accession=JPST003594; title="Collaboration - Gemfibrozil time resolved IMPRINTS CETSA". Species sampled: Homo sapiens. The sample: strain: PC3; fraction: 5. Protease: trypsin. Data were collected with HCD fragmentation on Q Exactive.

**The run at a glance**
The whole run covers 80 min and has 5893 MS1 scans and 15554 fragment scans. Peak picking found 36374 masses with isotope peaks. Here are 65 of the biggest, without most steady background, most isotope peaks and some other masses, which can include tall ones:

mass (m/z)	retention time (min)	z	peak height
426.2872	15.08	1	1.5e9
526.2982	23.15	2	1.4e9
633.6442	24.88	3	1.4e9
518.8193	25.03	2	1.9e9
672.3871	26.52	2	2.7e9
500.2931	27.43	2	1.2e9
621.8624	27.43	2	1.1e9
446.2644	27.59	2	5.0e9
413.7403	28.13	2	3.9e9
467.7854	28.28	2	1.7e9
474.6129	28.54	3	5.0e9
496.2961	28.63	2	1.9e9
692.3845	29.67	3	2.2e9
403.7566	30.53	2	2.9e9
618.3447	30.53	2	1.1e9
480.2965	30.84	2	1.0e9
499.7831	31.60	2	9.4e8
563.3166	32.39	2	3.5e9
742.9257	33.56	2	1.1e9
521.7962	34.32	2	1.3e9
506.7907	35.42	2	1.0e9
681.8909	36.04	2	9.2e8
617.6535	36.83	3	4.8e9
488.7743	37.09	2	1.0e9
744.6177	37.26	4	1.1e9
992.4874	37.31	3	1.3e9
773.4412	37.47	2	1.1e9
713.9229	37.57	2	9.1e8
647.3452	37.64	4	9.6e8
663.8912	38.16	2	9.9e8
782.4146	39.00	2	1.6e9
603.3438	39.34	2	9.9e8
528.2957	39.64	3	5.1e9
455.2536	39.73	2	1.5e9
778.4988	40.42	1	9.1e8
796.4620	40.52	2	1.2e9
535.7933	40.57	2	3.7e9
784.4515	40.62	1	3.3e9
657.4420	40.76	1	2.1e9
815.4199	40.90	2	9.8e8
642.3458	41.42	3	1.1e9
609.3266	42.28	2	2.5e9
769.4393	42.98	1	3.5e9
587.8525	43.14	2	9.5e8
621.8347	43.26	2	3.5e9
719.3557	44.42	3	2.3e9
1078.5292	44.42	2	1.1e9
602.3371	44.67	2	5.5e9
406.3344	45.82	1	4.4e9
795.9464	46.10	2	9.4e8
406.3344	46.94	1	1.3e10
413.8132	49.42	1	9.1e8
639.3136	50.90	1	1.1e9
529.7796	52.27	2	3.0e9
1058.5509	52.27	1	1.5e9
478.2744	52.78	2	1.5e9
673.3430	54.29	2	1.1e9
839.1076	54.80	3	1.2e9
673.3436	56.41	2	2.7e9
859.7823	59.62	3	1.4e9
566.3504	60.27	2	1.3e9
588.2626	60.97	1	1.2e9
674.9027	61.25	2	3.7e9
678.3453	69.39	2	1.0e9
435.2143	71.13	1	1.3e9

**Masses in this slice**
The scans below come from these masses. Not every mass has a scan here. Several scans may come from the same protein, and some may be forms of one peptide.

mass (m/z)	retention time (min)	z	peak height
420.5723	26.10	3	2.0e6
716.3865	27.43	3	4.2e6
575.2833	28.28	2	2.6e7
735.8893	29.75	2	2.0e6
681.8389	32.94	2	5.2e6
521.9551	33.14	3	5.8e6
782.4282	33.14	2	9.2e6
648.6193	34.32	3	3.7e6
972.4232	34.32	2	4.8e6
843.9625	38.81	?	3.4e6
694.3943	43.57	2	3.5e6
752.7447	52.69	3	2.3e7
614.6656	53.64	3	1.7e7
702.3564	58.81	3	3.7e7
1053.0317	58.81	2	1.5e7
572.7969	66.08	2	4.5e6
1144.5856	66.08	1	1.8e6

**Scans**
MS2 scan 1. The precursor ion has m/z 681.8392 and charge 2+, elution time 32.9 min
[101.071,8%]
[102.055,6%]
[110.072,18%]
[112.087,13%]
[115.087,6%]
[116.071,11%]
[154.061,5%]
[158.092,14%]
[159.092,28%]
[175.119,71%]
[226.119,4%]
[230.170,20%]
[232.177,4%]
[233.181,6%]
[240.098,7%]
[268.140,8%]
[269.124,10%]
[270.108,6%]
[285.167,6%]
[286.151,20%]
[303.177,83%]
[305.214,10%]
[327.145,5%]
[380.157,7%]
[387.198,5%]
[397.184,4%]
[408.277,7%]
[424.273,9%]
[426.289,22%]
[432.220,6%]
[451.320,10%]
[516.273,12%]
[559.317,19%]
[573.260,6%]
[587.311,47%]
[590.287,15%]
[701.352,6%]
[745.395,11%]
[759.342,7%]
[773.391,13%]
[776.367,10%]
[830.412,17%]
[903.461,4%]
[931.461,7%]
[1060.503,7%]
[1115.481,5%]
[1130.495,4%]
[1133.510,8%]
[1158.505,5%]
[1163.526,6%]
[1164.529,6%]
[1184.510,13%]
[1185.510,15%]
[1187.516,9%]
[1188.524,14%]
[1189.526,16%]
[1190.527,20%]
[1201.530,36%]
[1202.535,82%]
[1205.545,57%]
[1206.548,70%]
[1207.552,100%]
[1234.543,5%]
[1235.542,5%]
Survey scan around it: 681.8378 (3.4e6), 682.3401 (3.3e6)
Ranked matches:
#1 (tmtpro)-D(-h2o)GGAWGTEQR (85%)
From: Galectin-1 (LGALS1, P09382)
Annotation: 101.071 = immonium Q; 102.055 = immonium E; 112.087 = immonium R-17; 158.092 = y1-17; 159.092 = immonium W; 175.119 = y1; 285.167 = y2-18; 286.151 = y2-17; 303.177 = y2; 305.214 = whole tag; 432.220 = y3; 516.273 = b3; 559.317 = a4; 573.260 = y5-17; 587.311 = b4; 590.287 = y5; 745.395 = a5; 759.342 = y6-17; 773.391 = b5; 776.367 = y6; 830.412 = b6; 903.461 = a7; 931.461 = b7; 1060.503 = b8

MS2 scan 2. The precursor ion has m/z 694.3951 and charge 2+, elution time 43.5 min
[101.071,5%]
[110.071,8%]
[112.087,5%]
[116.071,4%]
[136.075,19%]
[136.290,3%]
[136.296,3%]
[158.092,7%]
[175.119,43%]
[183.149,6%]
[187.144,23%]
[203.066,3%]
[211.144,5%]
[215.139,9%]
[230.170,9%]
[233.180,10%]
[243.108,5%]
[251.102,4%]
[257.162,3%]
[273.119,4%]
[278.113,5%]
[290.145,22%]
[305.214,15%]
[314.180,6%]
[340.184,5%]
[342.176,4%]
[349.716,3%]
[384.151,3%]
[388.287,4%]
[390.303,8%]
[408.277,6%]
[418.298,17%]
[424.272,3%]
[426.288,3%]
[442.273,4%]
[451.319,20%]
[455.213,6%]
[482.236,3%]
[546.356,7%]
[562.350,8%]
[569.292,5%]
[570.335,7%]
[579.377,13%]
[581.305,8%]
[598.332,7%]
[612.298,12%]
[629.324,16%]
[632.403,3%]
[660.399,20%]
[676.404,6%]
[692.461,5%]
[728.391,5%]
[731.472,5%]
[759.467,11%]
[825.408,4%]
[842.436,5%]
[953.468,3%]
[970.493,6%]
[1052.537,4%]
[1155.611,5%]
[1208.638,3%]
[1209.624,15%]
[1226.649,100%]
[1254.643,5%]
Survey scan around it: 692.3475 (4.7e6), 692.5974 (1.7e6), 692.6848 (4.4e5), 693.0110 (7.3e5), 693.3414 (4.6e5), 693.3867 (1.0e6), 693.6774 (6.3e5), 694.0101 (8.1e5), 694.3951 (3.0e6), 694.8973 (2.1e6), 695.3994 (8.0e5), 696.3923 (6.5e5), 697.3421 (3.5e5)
Ranked matches:
#1 (tmtpro)-IQNVPLEDR (99%)
From: Heterogeneous nuclear ribonucleoprotein U (HNRNPU, Q00839)
Annotation: 101.071 = immonium Q; 112.087 = immonium R-17; 158.092 = y1-17; 175.119 = y1; 273.119 = y2-17; 290.145 = y2; 305.214 = whole tag; 340.184 = int. PLE; 342.176 = int. QNV; 390.303 = a1; 418.298 = b1; 455.213 = int. PLED; 546.356 = b2; 612.298 = y5-17; 629.324 = y5; 632.403 = a3; 660.399 = b3; 728.391 = y6; 731.472 = a4; 759.467 = b4; 825.408 = y7-17; 842.436 = y7; 953.468 = y8-17; 970.493 = y8

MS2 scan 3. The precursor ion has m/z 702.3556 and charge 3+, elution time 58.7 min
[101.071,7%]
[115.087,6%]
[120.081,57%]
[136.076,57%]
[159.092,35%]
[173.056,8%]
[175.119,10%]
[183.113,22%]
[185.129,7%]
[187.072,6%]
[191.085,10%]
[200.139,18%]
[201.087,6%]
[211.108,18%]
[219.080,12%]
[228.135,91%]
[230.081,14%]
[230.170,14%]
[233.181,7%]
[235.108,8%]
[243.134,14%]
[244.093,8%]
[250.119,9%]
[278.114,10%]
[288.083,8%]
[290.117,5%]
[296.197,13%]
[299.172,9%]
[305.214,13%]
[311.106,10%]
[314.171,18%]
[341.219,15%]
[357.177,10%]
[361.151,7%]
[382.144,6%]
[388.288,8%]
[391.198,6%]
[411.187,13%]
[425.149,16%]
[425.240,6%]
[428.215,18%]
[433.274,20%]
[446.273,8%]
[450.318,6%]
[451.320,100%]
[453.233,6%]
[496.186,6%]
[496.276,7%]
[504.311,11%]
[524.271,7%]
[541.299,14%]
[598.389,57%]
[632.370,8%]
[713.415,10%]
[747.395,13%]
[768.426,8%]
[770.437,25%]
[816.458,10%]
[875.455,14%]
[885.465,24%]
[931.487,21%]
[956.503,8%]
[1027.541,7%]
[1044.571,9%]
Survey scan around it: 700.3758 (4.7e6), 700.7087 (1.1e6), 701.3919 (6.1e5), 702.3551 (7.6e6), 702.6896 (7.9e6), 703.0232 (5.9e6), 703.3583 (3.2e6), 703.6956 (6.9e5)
Ranked matches:
#1 LNLEAINYM(ox)AADGDFK(tmtpro) (99%)
From: Galectin-1 (LGALS1, P09382)
Annotation: 120.081 = immonium F; 136.076 = immonium Y; 173.056 = int. DG; 185.129 = int. AI; 187.072 = int. AD; 191.085 = int. M(ox)A-28; 200.139 = a2; 201.087 = int. EA; 211.108 = b2-17; 219.080 = int. M(ox)A; 228.135 = b2; 243.134 = int. LE; 244.093 = int. ADG; 250.119 = int. NY-28; 278.114 = int. NY; 288.083 = int. DGD; 290.117 = int. M(ox)AA; 299.172 = int. AIN; 305.214 = whole tag; 311.106 = int. YM(ox); 314.171 = int. LEA; 341.219 = b3; 357.177 = int. NLE; 382.144 = int. YM(ox)A; 391.198 = int. INY; 425.149 = int. NYM(ox); 428.215 = int. NLEA; 451.320 = y1; 453.233 = b4-17; 496.186 = int. NYM(ox)A; 524.271 = b5-17; 541.299 = b5; 598.389 = y2; 713.415 = y3; 768.426 = b7; 770.437 = y4; 885.465 = y5; 931.487 = b8; 956.503 = y6; 1027.541 = y7

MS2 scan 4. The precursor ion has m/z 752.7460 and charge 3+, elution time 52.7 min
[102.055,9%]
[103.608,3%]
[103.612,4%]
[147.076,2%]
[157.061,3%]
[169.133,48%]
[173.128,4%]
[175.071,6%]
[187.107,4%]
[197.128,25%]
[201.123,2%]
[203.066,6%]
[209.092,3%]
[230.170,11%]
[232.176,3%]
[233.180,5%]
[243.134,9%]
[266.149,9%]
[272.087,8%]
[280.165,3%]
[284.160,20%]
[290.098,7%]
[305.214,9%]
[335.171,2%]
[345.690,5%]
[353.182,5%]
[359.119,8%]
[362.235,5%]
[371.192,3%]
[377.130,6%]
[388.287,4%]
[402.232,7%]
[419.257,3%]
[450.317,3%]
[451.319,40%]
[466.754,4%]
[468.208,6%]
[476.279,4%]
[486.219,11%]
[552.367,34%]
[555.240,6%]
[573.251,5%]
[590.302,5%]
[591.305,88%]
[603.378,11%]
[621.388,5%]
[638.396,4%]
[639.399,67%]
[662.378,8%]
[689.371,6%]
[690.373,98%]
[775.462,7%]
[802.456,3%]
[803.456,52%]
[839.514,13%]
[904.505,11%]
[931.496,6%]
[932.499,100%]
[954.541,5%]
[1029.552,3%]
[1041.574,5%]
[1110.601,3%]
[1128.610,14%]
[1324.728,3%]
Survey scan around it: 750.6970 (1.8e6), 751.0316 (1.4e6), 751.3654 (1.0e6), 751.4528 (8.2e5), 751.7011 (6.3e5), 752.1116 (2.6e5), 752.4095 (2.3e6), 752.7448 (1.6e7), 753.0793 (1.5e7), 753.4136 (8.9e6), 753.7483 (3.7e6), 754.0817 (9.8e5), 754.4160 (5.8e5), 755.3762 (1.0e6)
Ranked matches:
#1 (tmtpro)-GGGDVLEPVSSDSLSTK(tmtpro) (99%)
From: WD repeat-containing protein 44 (WDR44, Q5JSH3)
Annotation: 102.055 = immonium E; 147.076 = int. SS-28; 157.061 = int. SS-18; 169.133 = int. PV-28; 173.128 = int. SL-28; 175.071 = int. SS; 187.107 = int. VS; 197.128 = int. PV; 201.123 = int. SL; 203.066 = int. SD; 243.134 = int. LE; 266.149 = int. PVS-18; 272.087 = int. SSD-18; 284.160 = int. PVS; 290.098 = int. SSD; 305.214 = whole tag; 362.235 = b1; 371.192 = int. PVSS; 377.130 = int. SSDS; 419.257 = b2; 451.319 = y1; 476.279 = b3; 486.219 = int. PVSSD; 552.367 = y2; 573.251 = int. PVSSDS; 591.305 = b4; 621.388 = y3-18; 639.399 = y3; 662.378 = a5; 690.373 = b5; 775.462 = a6; 803.456 = b6; 839.514 = y5; 904.505 = a7; 932.499 = b7; 954.541 = y6; 1029.552 = b8; 1041.574 = y7; 1110.601 = b9-18; 1128.610 = b9; 1324.728 = y10

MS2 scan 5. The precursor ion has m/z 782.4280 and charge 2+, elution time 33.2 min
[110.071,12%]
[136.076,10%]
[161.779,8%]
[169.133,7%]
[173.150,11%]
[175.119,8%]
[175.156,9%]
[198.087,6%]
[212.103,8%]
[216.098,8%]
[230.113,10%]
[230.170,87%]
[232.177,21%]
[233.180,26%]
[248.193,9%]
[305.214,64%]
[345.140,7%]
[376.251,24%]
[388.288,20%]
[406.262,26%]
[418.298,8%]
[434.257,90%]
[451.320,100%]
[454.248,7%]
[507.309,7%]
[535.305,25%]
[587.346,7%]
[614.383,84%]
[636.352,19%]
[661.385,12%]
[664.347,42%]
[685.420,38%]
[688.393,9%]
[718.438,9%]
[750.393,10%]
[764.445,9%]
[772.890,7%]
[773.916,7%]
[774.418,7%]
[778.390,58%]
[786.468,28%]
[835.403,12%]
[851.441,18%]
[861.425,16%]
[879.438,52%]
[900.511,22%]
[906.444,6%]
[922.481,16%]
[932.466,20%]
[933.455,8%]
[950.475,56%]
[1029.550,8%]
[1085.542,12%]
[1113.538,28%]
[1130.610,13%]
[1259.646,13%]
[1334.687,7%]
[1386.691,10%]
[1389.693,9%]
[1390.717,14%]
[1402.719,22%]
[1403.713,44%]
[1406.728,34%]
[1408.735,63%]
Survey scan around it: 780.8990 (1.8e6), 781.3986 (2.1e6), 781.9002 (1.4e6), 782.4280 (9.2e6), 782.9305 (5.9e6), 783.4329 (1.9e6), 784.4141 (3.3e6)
Ranked matches:
#1 (tmtpro)-ETENTAYK(tmtpro) (99%)
From: WD repeat-containing protein 44 (WDR44, Q5JSH3)
Annotation: 136.076 = immonium Y; 198.087 = int. NT-18; 216.098 = int. NT; 305.214 = whole tag; 345.140 = int. TEN; 406.262 = a1; 434.257 = b1; 451.320 = y1; 507.309 = a2; 535.305 = b2; 614.383 = y2; 636.352 = a3; 664.347 = b3; 685.420 = y3; 750.393 = a4; 773.916 = parent-17^2; 774.418 = parent-17^2 isotope; 778.390 = b4; 786.468 = y4; 851.441 = a5; 861.425 = b5-18; 879.438 = b5; 900.511 = y5; 922.481 = a6; 932.466 = b6-18; 933.455 = b6-17; 950.475 = b6; 1029.550 = y6; 1085.542 = a7; 1113.538 = b7; 1130.610 = y7

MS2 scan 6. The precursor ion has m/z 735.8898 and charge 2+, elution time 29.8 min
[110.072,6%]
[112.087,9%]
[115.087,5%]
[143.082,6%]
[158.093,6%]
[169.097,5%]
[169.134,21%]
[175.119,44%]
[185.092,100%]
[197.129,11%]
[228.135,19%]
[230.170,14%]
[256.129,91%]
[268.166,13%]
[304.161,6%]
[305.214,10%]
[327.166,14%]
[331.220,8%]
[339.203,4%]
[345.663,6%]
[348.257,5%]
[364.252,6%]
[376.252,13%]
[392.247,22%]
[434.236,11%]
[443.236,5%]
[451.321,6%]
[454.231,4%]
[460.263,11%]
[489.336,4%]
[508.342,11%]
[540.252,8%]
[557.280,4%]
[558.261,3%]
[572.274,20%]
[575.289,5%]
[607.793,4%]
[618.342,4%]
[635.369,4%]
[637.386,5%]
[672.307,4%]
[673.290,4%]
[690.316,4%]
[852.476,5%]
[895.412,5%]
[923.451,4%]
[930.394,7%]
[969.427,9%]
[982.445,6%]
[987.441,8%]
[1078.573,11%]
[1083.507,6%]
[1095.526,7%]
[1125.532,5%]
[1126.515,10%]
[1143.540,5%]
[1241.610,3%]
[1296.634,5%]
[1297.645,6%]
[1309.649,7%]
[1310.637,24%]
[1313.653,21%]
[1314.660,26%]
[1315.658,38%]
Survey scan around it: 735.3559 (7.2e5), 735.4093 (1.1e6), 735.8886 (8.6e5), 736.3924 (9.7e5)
Ranked matches:
#1 (tmtpro)-ALSSASSETGTR (80%)
From: Scaffold attachment factor B1 (SAFB, Q15424), if the peptide is right
Annotation: 112.087 = immonium R-17; 158.093 = y1-17; 175.119 = y1; 305.214 = whole tag; 348.257 = a1; 376.252 = b1; 434.236 = y4; 489.336 = b2; 895.412 = y9; 982.445 = y10; 1095.526 = y11

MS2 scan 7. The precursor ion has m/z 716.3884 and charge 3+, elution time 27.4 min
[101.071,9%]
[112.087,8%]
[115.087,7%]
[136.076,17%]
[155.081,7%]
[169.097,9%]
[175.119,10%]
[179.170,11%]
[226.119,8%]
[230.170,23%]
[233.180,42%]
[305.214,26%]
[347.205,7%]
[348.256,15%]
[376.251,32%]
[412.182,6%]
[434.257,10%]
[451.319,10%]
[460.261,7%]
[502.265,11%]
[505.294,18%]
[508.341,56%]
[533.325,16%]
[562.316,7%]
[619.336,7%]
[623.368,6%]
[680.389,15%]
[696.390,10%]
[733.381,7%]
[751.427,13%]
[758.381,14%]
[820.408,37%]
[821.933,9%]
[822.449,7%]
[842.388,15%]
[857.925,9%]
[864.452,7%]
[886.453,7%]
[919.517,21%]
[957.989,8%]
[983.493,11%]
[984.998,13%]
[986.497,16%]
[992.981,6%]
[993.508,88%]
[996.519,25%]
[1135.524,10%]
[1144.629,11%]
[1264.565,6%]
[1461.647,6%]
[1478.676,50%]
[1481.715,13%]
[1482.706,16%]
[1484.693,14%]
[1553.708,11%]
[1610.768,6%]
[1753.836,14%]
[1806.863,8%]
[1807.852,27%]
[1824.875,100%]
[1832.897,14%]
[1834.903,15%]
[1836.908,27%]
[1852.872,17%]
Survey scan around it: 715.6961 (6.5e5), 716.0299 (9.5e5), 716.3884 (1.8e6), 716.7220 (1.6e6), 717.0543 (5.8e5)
Ranked matches:
#1 (tmtpro)-AEGGGGGGRPGAPAAGDGK(tmtpro) (99%)
From: Heterogeneous nuclear ribonucleoprotein U (HNRNPU, Q00839)
Annotation: 112.087 = immonium R-17; 226.119 = int. PGA; 305.214 = whole tag; 348.256 = a1; 376.251 = b1; 412.182 = int. PAAGD; 451.319 = y1; 460.261 = y7^2; 502.265 = b9^2; 505.294 = b2; 508.341 = y2; 562.316 = b3; 619.336 = b4; 623.368 = y3; 680.389 = y4; 733.381 = b6; 751.427 = y5; 820.408 = b17^2; 821.933 = y17^2; 886.453 = y18^2; 919.517 = y7; 986.497 = b9-17; 1144.629 = y10

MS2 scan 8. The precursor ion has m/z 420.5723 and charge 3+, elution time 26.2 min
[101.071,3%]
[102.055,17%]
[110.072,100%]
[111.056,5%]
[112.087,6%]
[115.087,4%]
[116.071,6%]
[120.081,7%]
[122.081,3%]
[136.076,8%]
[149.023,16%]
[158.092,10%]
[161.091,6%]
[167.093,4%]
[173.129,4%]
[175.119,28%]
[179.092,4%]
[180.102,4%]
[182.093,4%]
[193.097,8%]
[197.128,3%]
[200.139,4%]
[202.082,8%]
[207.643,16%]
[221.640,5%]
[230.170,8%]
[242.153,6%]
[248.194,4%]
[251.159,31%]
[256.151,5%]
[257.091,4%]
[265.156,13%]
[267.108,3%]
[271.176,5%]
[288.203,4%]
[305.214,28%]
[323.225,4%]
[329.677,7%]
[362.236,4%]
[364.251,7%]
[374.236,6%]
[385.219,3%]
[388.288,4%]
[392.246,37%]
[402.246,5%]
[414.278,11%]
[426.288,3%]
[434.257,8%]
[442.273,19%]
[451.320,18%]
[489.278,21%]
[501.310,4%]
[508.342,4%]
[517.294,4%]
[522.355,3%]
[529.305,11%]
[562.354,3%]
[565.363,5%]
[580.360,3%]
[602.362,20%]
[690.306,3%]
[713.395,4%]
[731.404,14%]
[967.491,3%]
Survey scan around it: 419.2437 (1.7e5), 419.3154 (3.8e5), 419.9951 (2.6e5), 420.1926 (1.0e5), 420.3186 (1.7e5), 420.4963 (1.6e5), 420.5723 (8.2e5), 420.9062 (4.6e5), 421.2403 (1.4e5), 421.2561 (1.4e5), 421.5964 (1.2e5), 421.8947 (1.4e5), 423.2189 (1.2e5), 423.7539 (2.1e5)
Ranked matches:
#1 (tmtpro)-SHELSNLR (99%)
From: Golgin subfamily A member 5 (GOLGA5, Q8TBA6)
Annotation: 102.055 = immonium E; 110.072 = immonium H; 112.087 = immonium R-17; 158.092 = y1-17; 175.119 = y1; 202.082 = int. SN; 256.151 = b2-18^2; 265.156 = b2^2; 267.108 = int. HE; 271.176 = y2-17; 288.203 = y2; 305.214 = whole tag; 329.677 = b3^2; 364.251 = a1; 385.219 = y3-17; 392.246 = b1; 402.246 = y3; 489.278 = y4; 501.310 = a2; 529.305 = b2; 602.362 = y5; 713.395 = y6-18; 731.404 = y6

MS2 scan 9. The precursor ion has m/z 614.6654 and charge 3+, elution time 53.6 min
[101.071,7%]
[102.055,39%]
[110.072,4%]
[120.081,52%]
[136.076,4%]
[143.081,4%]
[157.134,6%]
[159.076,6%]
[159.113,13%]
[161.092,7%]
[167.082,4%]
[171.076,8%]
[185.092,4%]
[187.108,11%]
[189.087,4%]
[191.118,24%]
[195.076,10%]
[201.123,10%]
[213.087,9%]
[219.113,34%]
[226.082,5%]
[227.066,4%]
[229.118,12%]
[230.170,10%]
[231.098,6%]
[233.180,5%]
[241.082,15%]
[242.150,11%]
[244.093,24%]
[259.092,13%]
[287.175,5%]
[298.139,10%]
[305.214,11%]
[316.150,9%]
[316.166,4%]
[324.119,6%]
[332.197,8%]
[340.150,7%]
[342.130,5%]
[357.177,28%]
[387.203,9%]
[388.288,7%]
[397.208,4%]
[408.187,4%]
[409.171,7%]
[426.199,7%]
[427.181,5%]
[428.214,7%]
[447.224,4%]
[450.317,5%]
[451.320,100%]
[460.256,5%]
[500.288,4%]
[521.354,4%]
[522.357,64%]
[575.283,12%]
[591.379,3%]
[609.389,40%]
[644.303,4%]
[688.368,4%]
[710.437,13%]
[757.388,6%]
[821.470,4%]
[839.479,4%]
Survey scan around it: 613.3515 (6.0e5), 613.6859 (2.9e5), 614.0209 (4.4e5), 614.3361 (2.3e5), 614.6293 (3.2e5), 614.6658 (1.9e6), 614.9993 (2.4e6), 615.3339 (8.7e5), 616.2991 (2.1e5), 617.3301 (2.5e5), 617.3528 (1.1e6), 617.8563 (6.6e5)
Ranked matches: unknown

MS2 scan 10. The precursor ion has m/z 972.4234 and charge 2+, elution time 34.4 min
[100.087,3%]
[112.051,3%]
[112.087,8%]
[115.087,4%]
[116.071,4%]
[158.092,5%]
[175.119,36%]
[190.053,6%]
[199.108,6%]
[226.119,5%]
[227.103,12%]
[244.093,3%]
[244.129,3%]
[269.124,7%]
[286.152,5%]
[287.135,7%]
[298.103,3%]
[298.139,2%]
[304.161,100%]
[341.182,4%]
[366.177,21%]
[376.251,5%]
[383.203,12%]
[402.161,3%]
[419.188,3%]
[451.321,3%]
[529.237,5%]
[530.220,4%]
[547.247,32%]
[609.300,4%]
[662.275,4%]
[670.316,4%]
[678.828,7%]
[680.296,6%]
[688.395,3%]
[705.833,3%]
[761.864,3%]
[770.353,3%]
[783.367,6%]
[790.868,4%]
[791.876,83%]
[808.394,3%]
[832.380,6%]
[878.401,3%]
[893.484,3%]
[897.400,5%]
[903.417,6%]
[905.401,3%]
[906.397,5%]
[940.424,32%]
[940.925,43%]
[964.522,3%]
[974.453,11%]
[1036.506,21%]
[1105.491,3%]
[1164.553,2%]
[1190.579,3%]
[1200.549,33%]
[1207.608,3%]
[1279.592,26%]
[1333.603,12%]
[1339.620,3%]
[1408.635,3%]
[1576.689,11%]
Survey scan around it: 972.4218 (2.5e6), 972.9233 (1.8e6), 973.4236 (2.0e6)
Ranked matches:
#1 (ac)-M(ox)GDPERPEAAGLDQDER (99%)
From: Ribonucleoside-diphosphate reductase subunit M2 B (RRM2B, Q7LG56)
Annotation: 112.087 = immonium R-17; 158.092 = y1-17; 175.119 = y1; 190.053 = b1; 199.108 = int. PE-28; 227.103 = int. PE; 244.093 = int. DQ; 286.152 = y2-18; 287.135 = y2-17; 298.103 = b3-64; 298.139 = int. PEA; 304.161 = y2; 383.203 = int. PER; 402.161 = y3-17; 419.188 = y3; 529.237 = y4-18; 530.220 = y4-17; 547.247 = y4; 609.300 = int. PERPE; 662.275 = y5; 670.316 = y12-17^2; 678.828 = y12^2; 680.296 = b6-64; 783.367 = y14-17^2; 791.876 = y14^2; 832.380 = y7; 903.417 = y8; 906.397 = b8-64; 940.424 = parent-64^2; 940.925 = parent-64^2 isotope; 974.453 = y9; 1105.491 = b11-64; 1200.549 = y11; 1333.603 = b13-64; 1339.620 = y12-17; 1576.689 = b15-64

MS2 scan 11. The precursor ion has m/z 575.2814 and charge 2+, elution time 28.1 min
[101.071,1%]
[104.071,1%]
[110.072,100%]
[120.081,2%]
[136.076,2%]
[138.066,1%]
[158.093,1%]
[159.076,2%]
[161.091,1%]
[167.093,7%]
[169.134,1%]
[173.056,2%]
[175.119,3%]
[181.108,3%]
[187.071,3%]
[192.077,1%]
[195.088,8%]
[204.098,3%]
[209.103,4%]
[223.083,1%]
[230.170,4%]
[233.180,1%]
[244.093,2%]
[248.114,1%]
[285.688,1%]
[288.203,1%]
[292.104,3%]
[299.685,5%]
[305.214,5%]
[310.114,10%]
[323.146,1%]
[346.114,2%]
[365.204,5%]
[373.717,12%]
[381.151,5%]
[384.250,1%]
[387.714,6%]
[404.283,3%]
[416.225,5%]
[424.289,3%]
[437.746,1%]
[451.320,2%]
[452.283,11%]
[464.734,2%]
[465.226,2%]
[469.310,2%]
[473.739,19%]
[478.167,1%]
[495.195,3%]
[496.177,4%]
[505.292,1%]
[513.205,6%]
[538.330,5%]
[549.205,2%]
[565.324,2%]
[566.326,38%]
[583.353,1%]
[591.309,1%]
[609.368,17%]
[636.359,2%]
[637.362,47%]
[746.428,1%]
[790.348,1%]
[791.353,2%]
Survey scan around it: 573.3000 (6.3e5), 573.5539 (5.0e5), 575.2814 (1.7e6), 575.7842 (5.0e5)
Ranked matches:
#1 (tmtpro)-FNAHGDAN (90%)
From: Galectin-1 (LGALS1, P09382)
Annotation: 110.072 = immonium H; 120.081 = immonium F; 167.093 = int. HG-28; 173.056 = int. GD; 181.108 = int. AH-28; 187.071 = y2-17; 195.088 = int. HG; 204.098 = y2; 209.103 = int. AH; 244.093 = int. GDA; 305.214 = whole tag; 310.114 = int. HGD; 323.146 = int. NAH; 381.151 = int. AHGD; 387.714 = b4^2; 416.225 = b5^2; 424.289 = a1; 452.283 = b1; 464.734 = b6-18^2; 465.226 = b6-17^2; 473.739 = b6^2; 495.195 = y5-18; 496.177 = y5-17; 513.205 = y5; 538.330 = a2; 566.326 = b2; 609.368 = a3; 637.362 = b3

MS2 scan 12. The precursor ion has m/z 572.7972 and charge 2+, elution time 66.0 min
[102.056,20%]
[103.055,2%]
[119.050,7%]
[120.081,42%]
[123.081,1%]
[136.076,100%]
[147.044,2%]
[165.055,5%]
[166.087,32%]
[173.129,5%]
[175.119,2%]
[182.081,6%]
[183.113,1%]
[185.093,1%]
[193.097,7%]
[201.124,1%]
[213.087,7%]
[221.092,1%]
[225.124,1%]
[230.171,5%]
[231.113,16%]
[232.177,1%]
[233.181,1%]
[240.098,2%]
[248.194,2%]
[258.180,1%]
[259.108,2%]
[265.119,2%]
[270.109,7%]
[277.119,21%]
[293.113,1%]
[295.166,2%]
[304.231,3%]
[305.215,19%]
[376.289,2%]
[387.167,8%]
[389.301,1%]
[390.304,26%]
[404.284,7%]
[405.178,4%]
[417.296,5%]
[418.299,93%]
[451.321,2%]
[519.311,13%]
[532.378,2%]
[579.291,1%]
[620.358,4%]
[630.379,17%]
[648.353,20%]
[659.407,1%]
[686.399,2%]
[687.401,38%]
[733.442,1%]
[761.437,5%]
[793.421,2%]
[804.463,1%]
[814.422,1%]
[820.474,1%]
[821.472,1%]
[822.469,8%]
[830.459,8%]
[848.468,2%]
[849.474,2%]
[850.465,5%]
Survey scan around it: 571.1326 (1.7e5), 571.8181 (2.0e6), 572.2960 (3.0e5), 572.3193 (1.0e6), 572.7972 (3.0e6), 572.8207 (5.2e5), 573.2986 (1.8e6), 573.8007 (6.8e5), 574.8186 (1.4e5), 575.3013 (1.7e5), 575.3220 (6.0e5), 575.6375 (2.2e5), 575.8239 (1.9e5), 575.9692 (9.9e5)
Ranked matches:
#1 (tmtpro)-LPDGYEF (95%)
From: Galectin-1 (LGALS1, P09382)
Annotation: 102.056 = immonium E; 120.081 = immonium F; 136.076 = immonium Y; 166.087 = y1; 185.093 = int. PD-28; 193.097 = int. GY-28; 213.087 = int. PD; 221.092 = int. GY; 265.119 = int. YE-28; 270.109 = int. PDG; 277.119 = y2-18; 293.113 = int. YE; 305.215 = whole tag; 390.304 = a1; 418.299 = b1; 630.379 = b3; 659.407 = a4; 687.401 = b4; 822.469 = a5; 850.465 = b5

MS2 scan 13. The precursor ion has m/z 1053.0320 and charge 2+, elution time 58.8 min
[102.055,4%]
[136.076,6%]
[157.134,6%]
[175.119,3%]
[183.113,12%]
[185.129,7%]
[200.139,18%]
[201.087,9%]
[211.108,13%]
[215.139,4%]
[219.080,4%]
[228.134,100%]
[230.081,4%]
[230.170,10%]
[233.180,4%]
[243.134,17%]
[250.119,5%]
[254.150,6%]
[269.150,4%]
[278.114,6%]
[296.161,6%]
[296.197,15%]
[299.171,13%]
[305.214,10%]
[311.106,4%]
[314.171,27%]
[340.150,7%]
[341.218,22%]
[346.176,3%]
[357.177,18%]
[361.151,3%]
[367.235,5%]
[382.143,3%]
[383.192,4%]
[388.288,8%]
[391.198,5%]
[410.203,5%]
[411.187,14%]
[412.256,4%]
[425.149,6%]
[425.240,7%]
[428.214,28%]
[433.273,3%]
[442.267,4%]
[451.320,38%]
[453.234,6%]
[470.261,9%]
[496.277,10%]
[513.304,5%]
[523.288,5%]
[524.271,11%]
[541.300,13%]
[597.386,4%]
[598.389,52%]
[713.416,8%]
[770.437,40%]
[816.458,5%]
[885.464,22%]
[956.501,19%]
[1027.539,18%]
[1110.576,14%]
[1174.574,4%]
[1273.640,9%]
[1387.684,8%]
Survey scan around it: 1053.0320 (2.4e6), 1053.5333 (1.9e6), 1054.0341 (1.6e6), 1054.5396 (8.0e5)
Same neutral mass as scan 3, at another charge and at about the same time. Recurring here: scan 3's b5, y1, y2, y3, y4, y5, y6 and y7.
Ranked matches:
#1 LNLEAINYM(ox)AADGDFK(tmtpro) (99%)
From: Galectin-1 (LGALS1, P09382)
Annotation: 102.055 = immonium E; 136.076 = immonium Y; 157.134 = int. AI-28; 185.129 = int. AI; 200.139 = a2; 201.087 = int. EA; 211.108 = b2-17; 215.139 = int. LE-28; 219.080 = int. M(ox)A; 228.134 = b2; 243.134 = int. LE; 250.119 = int. NY-28; 278.114 = int. NY; 296.161 = int. LEA-18; 299.171 = int. AIN; 305.214 = whole tag; 311.106 = int. YM(ox); 314.171 = int. LEA; 341.218 = b3; 357.177 = int. NLE; 382.143 = int. YM(ox)A; 391.198 = int. INY; 425.149 = int. NYM(ox); 428.214 = int. NLEA; 442.267 = a4; 451.320 = y1; 453.234 = b4-17; 470.261 = b4; 513.304 = a5; 523.288 = b5-18; 524.271 = b5-17; 541.300 = b5; 598.389 = y2; 713.416 = y3; 770.437 = y4; 885.464 = y5; 956.501 = y6; 1027.539 = y7; 1110.576 = y8-64; 1174.574 = y8; 1273.640 = y9-64; 1387.684 = y10-64

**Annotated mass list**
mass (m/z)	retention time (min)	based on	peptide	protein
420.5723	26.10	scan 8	(tmtpro)-SHELSNLR	GOLGA5
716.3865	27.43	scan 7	(tmtpro)-AEGGGGGGRPGAPAAGDGK(tmtpro)	HNRNPU
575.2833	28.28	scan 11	(tmtpro)-FNAHGDAN	LGALS1
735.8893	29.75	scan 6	(tmtpro)-ALSSASSETGTR (uncertain)	SAFB, if the peptide is right
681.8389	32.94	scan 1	(tmtpro)-D(-h2o)GGAWGTEQR	LGALS1
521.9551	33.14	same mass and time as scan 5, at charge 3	(tmtpro)-ETENTAYK(tmtpro)	WDR44
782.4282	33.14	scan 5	(tmtpro)-ETENTAYK(tmtpro)	WDR44
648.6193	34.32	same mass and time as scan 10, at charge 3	(ac)-M(ox)GDPERPEAAGLDQDER	RRM2B
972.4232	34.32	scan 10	(ac)-M(ox)GDPERPEAAGLDQDER	RRM2B
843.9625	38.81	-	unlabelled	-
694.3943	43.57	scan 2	(tmtpro)-IQNVPLEDR	HNRNPU
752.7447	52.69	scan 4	(tmtpro)-GGGDVLEPVSSDSLSTK(tmtpro)	WDR44
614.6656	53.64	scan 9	unlabelled	-
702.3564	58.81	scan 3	LNLEAINYM(ox)AADGDFK(tmtpro)	LGALS1
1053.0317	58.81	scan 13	LNLEAINYM(ox)AADGDFK(tmtpro)	LGALS1
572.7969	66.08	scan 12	(tmtpro)-LPDGYEF	LGALS1
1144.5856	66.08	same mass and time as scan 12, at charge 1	(tmtpro)-LPDGYEF	LGALS1

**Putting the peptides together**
- Scans 1, 3, 11, 12 and 13: 4 peptides of Galectin-1 (LGALS1, P09382). These scans cover residues 50-57, 65-74, 101-107 and 113-128 of its 135 residues.
- Scans 2 and 7: 2 peptides of Heterogeneous nuclear ribonucleoprotein U (HNRNPU, Q00839). These scans cover residues 216-234 and 476-484 of its 825 residues.
- Scans 4 and 5: 2 peptides of WD repeat-containing protein 44 (WDR44, Q5JSH3). These scans cover residues 38-45 and 185-201 of its 913 residues.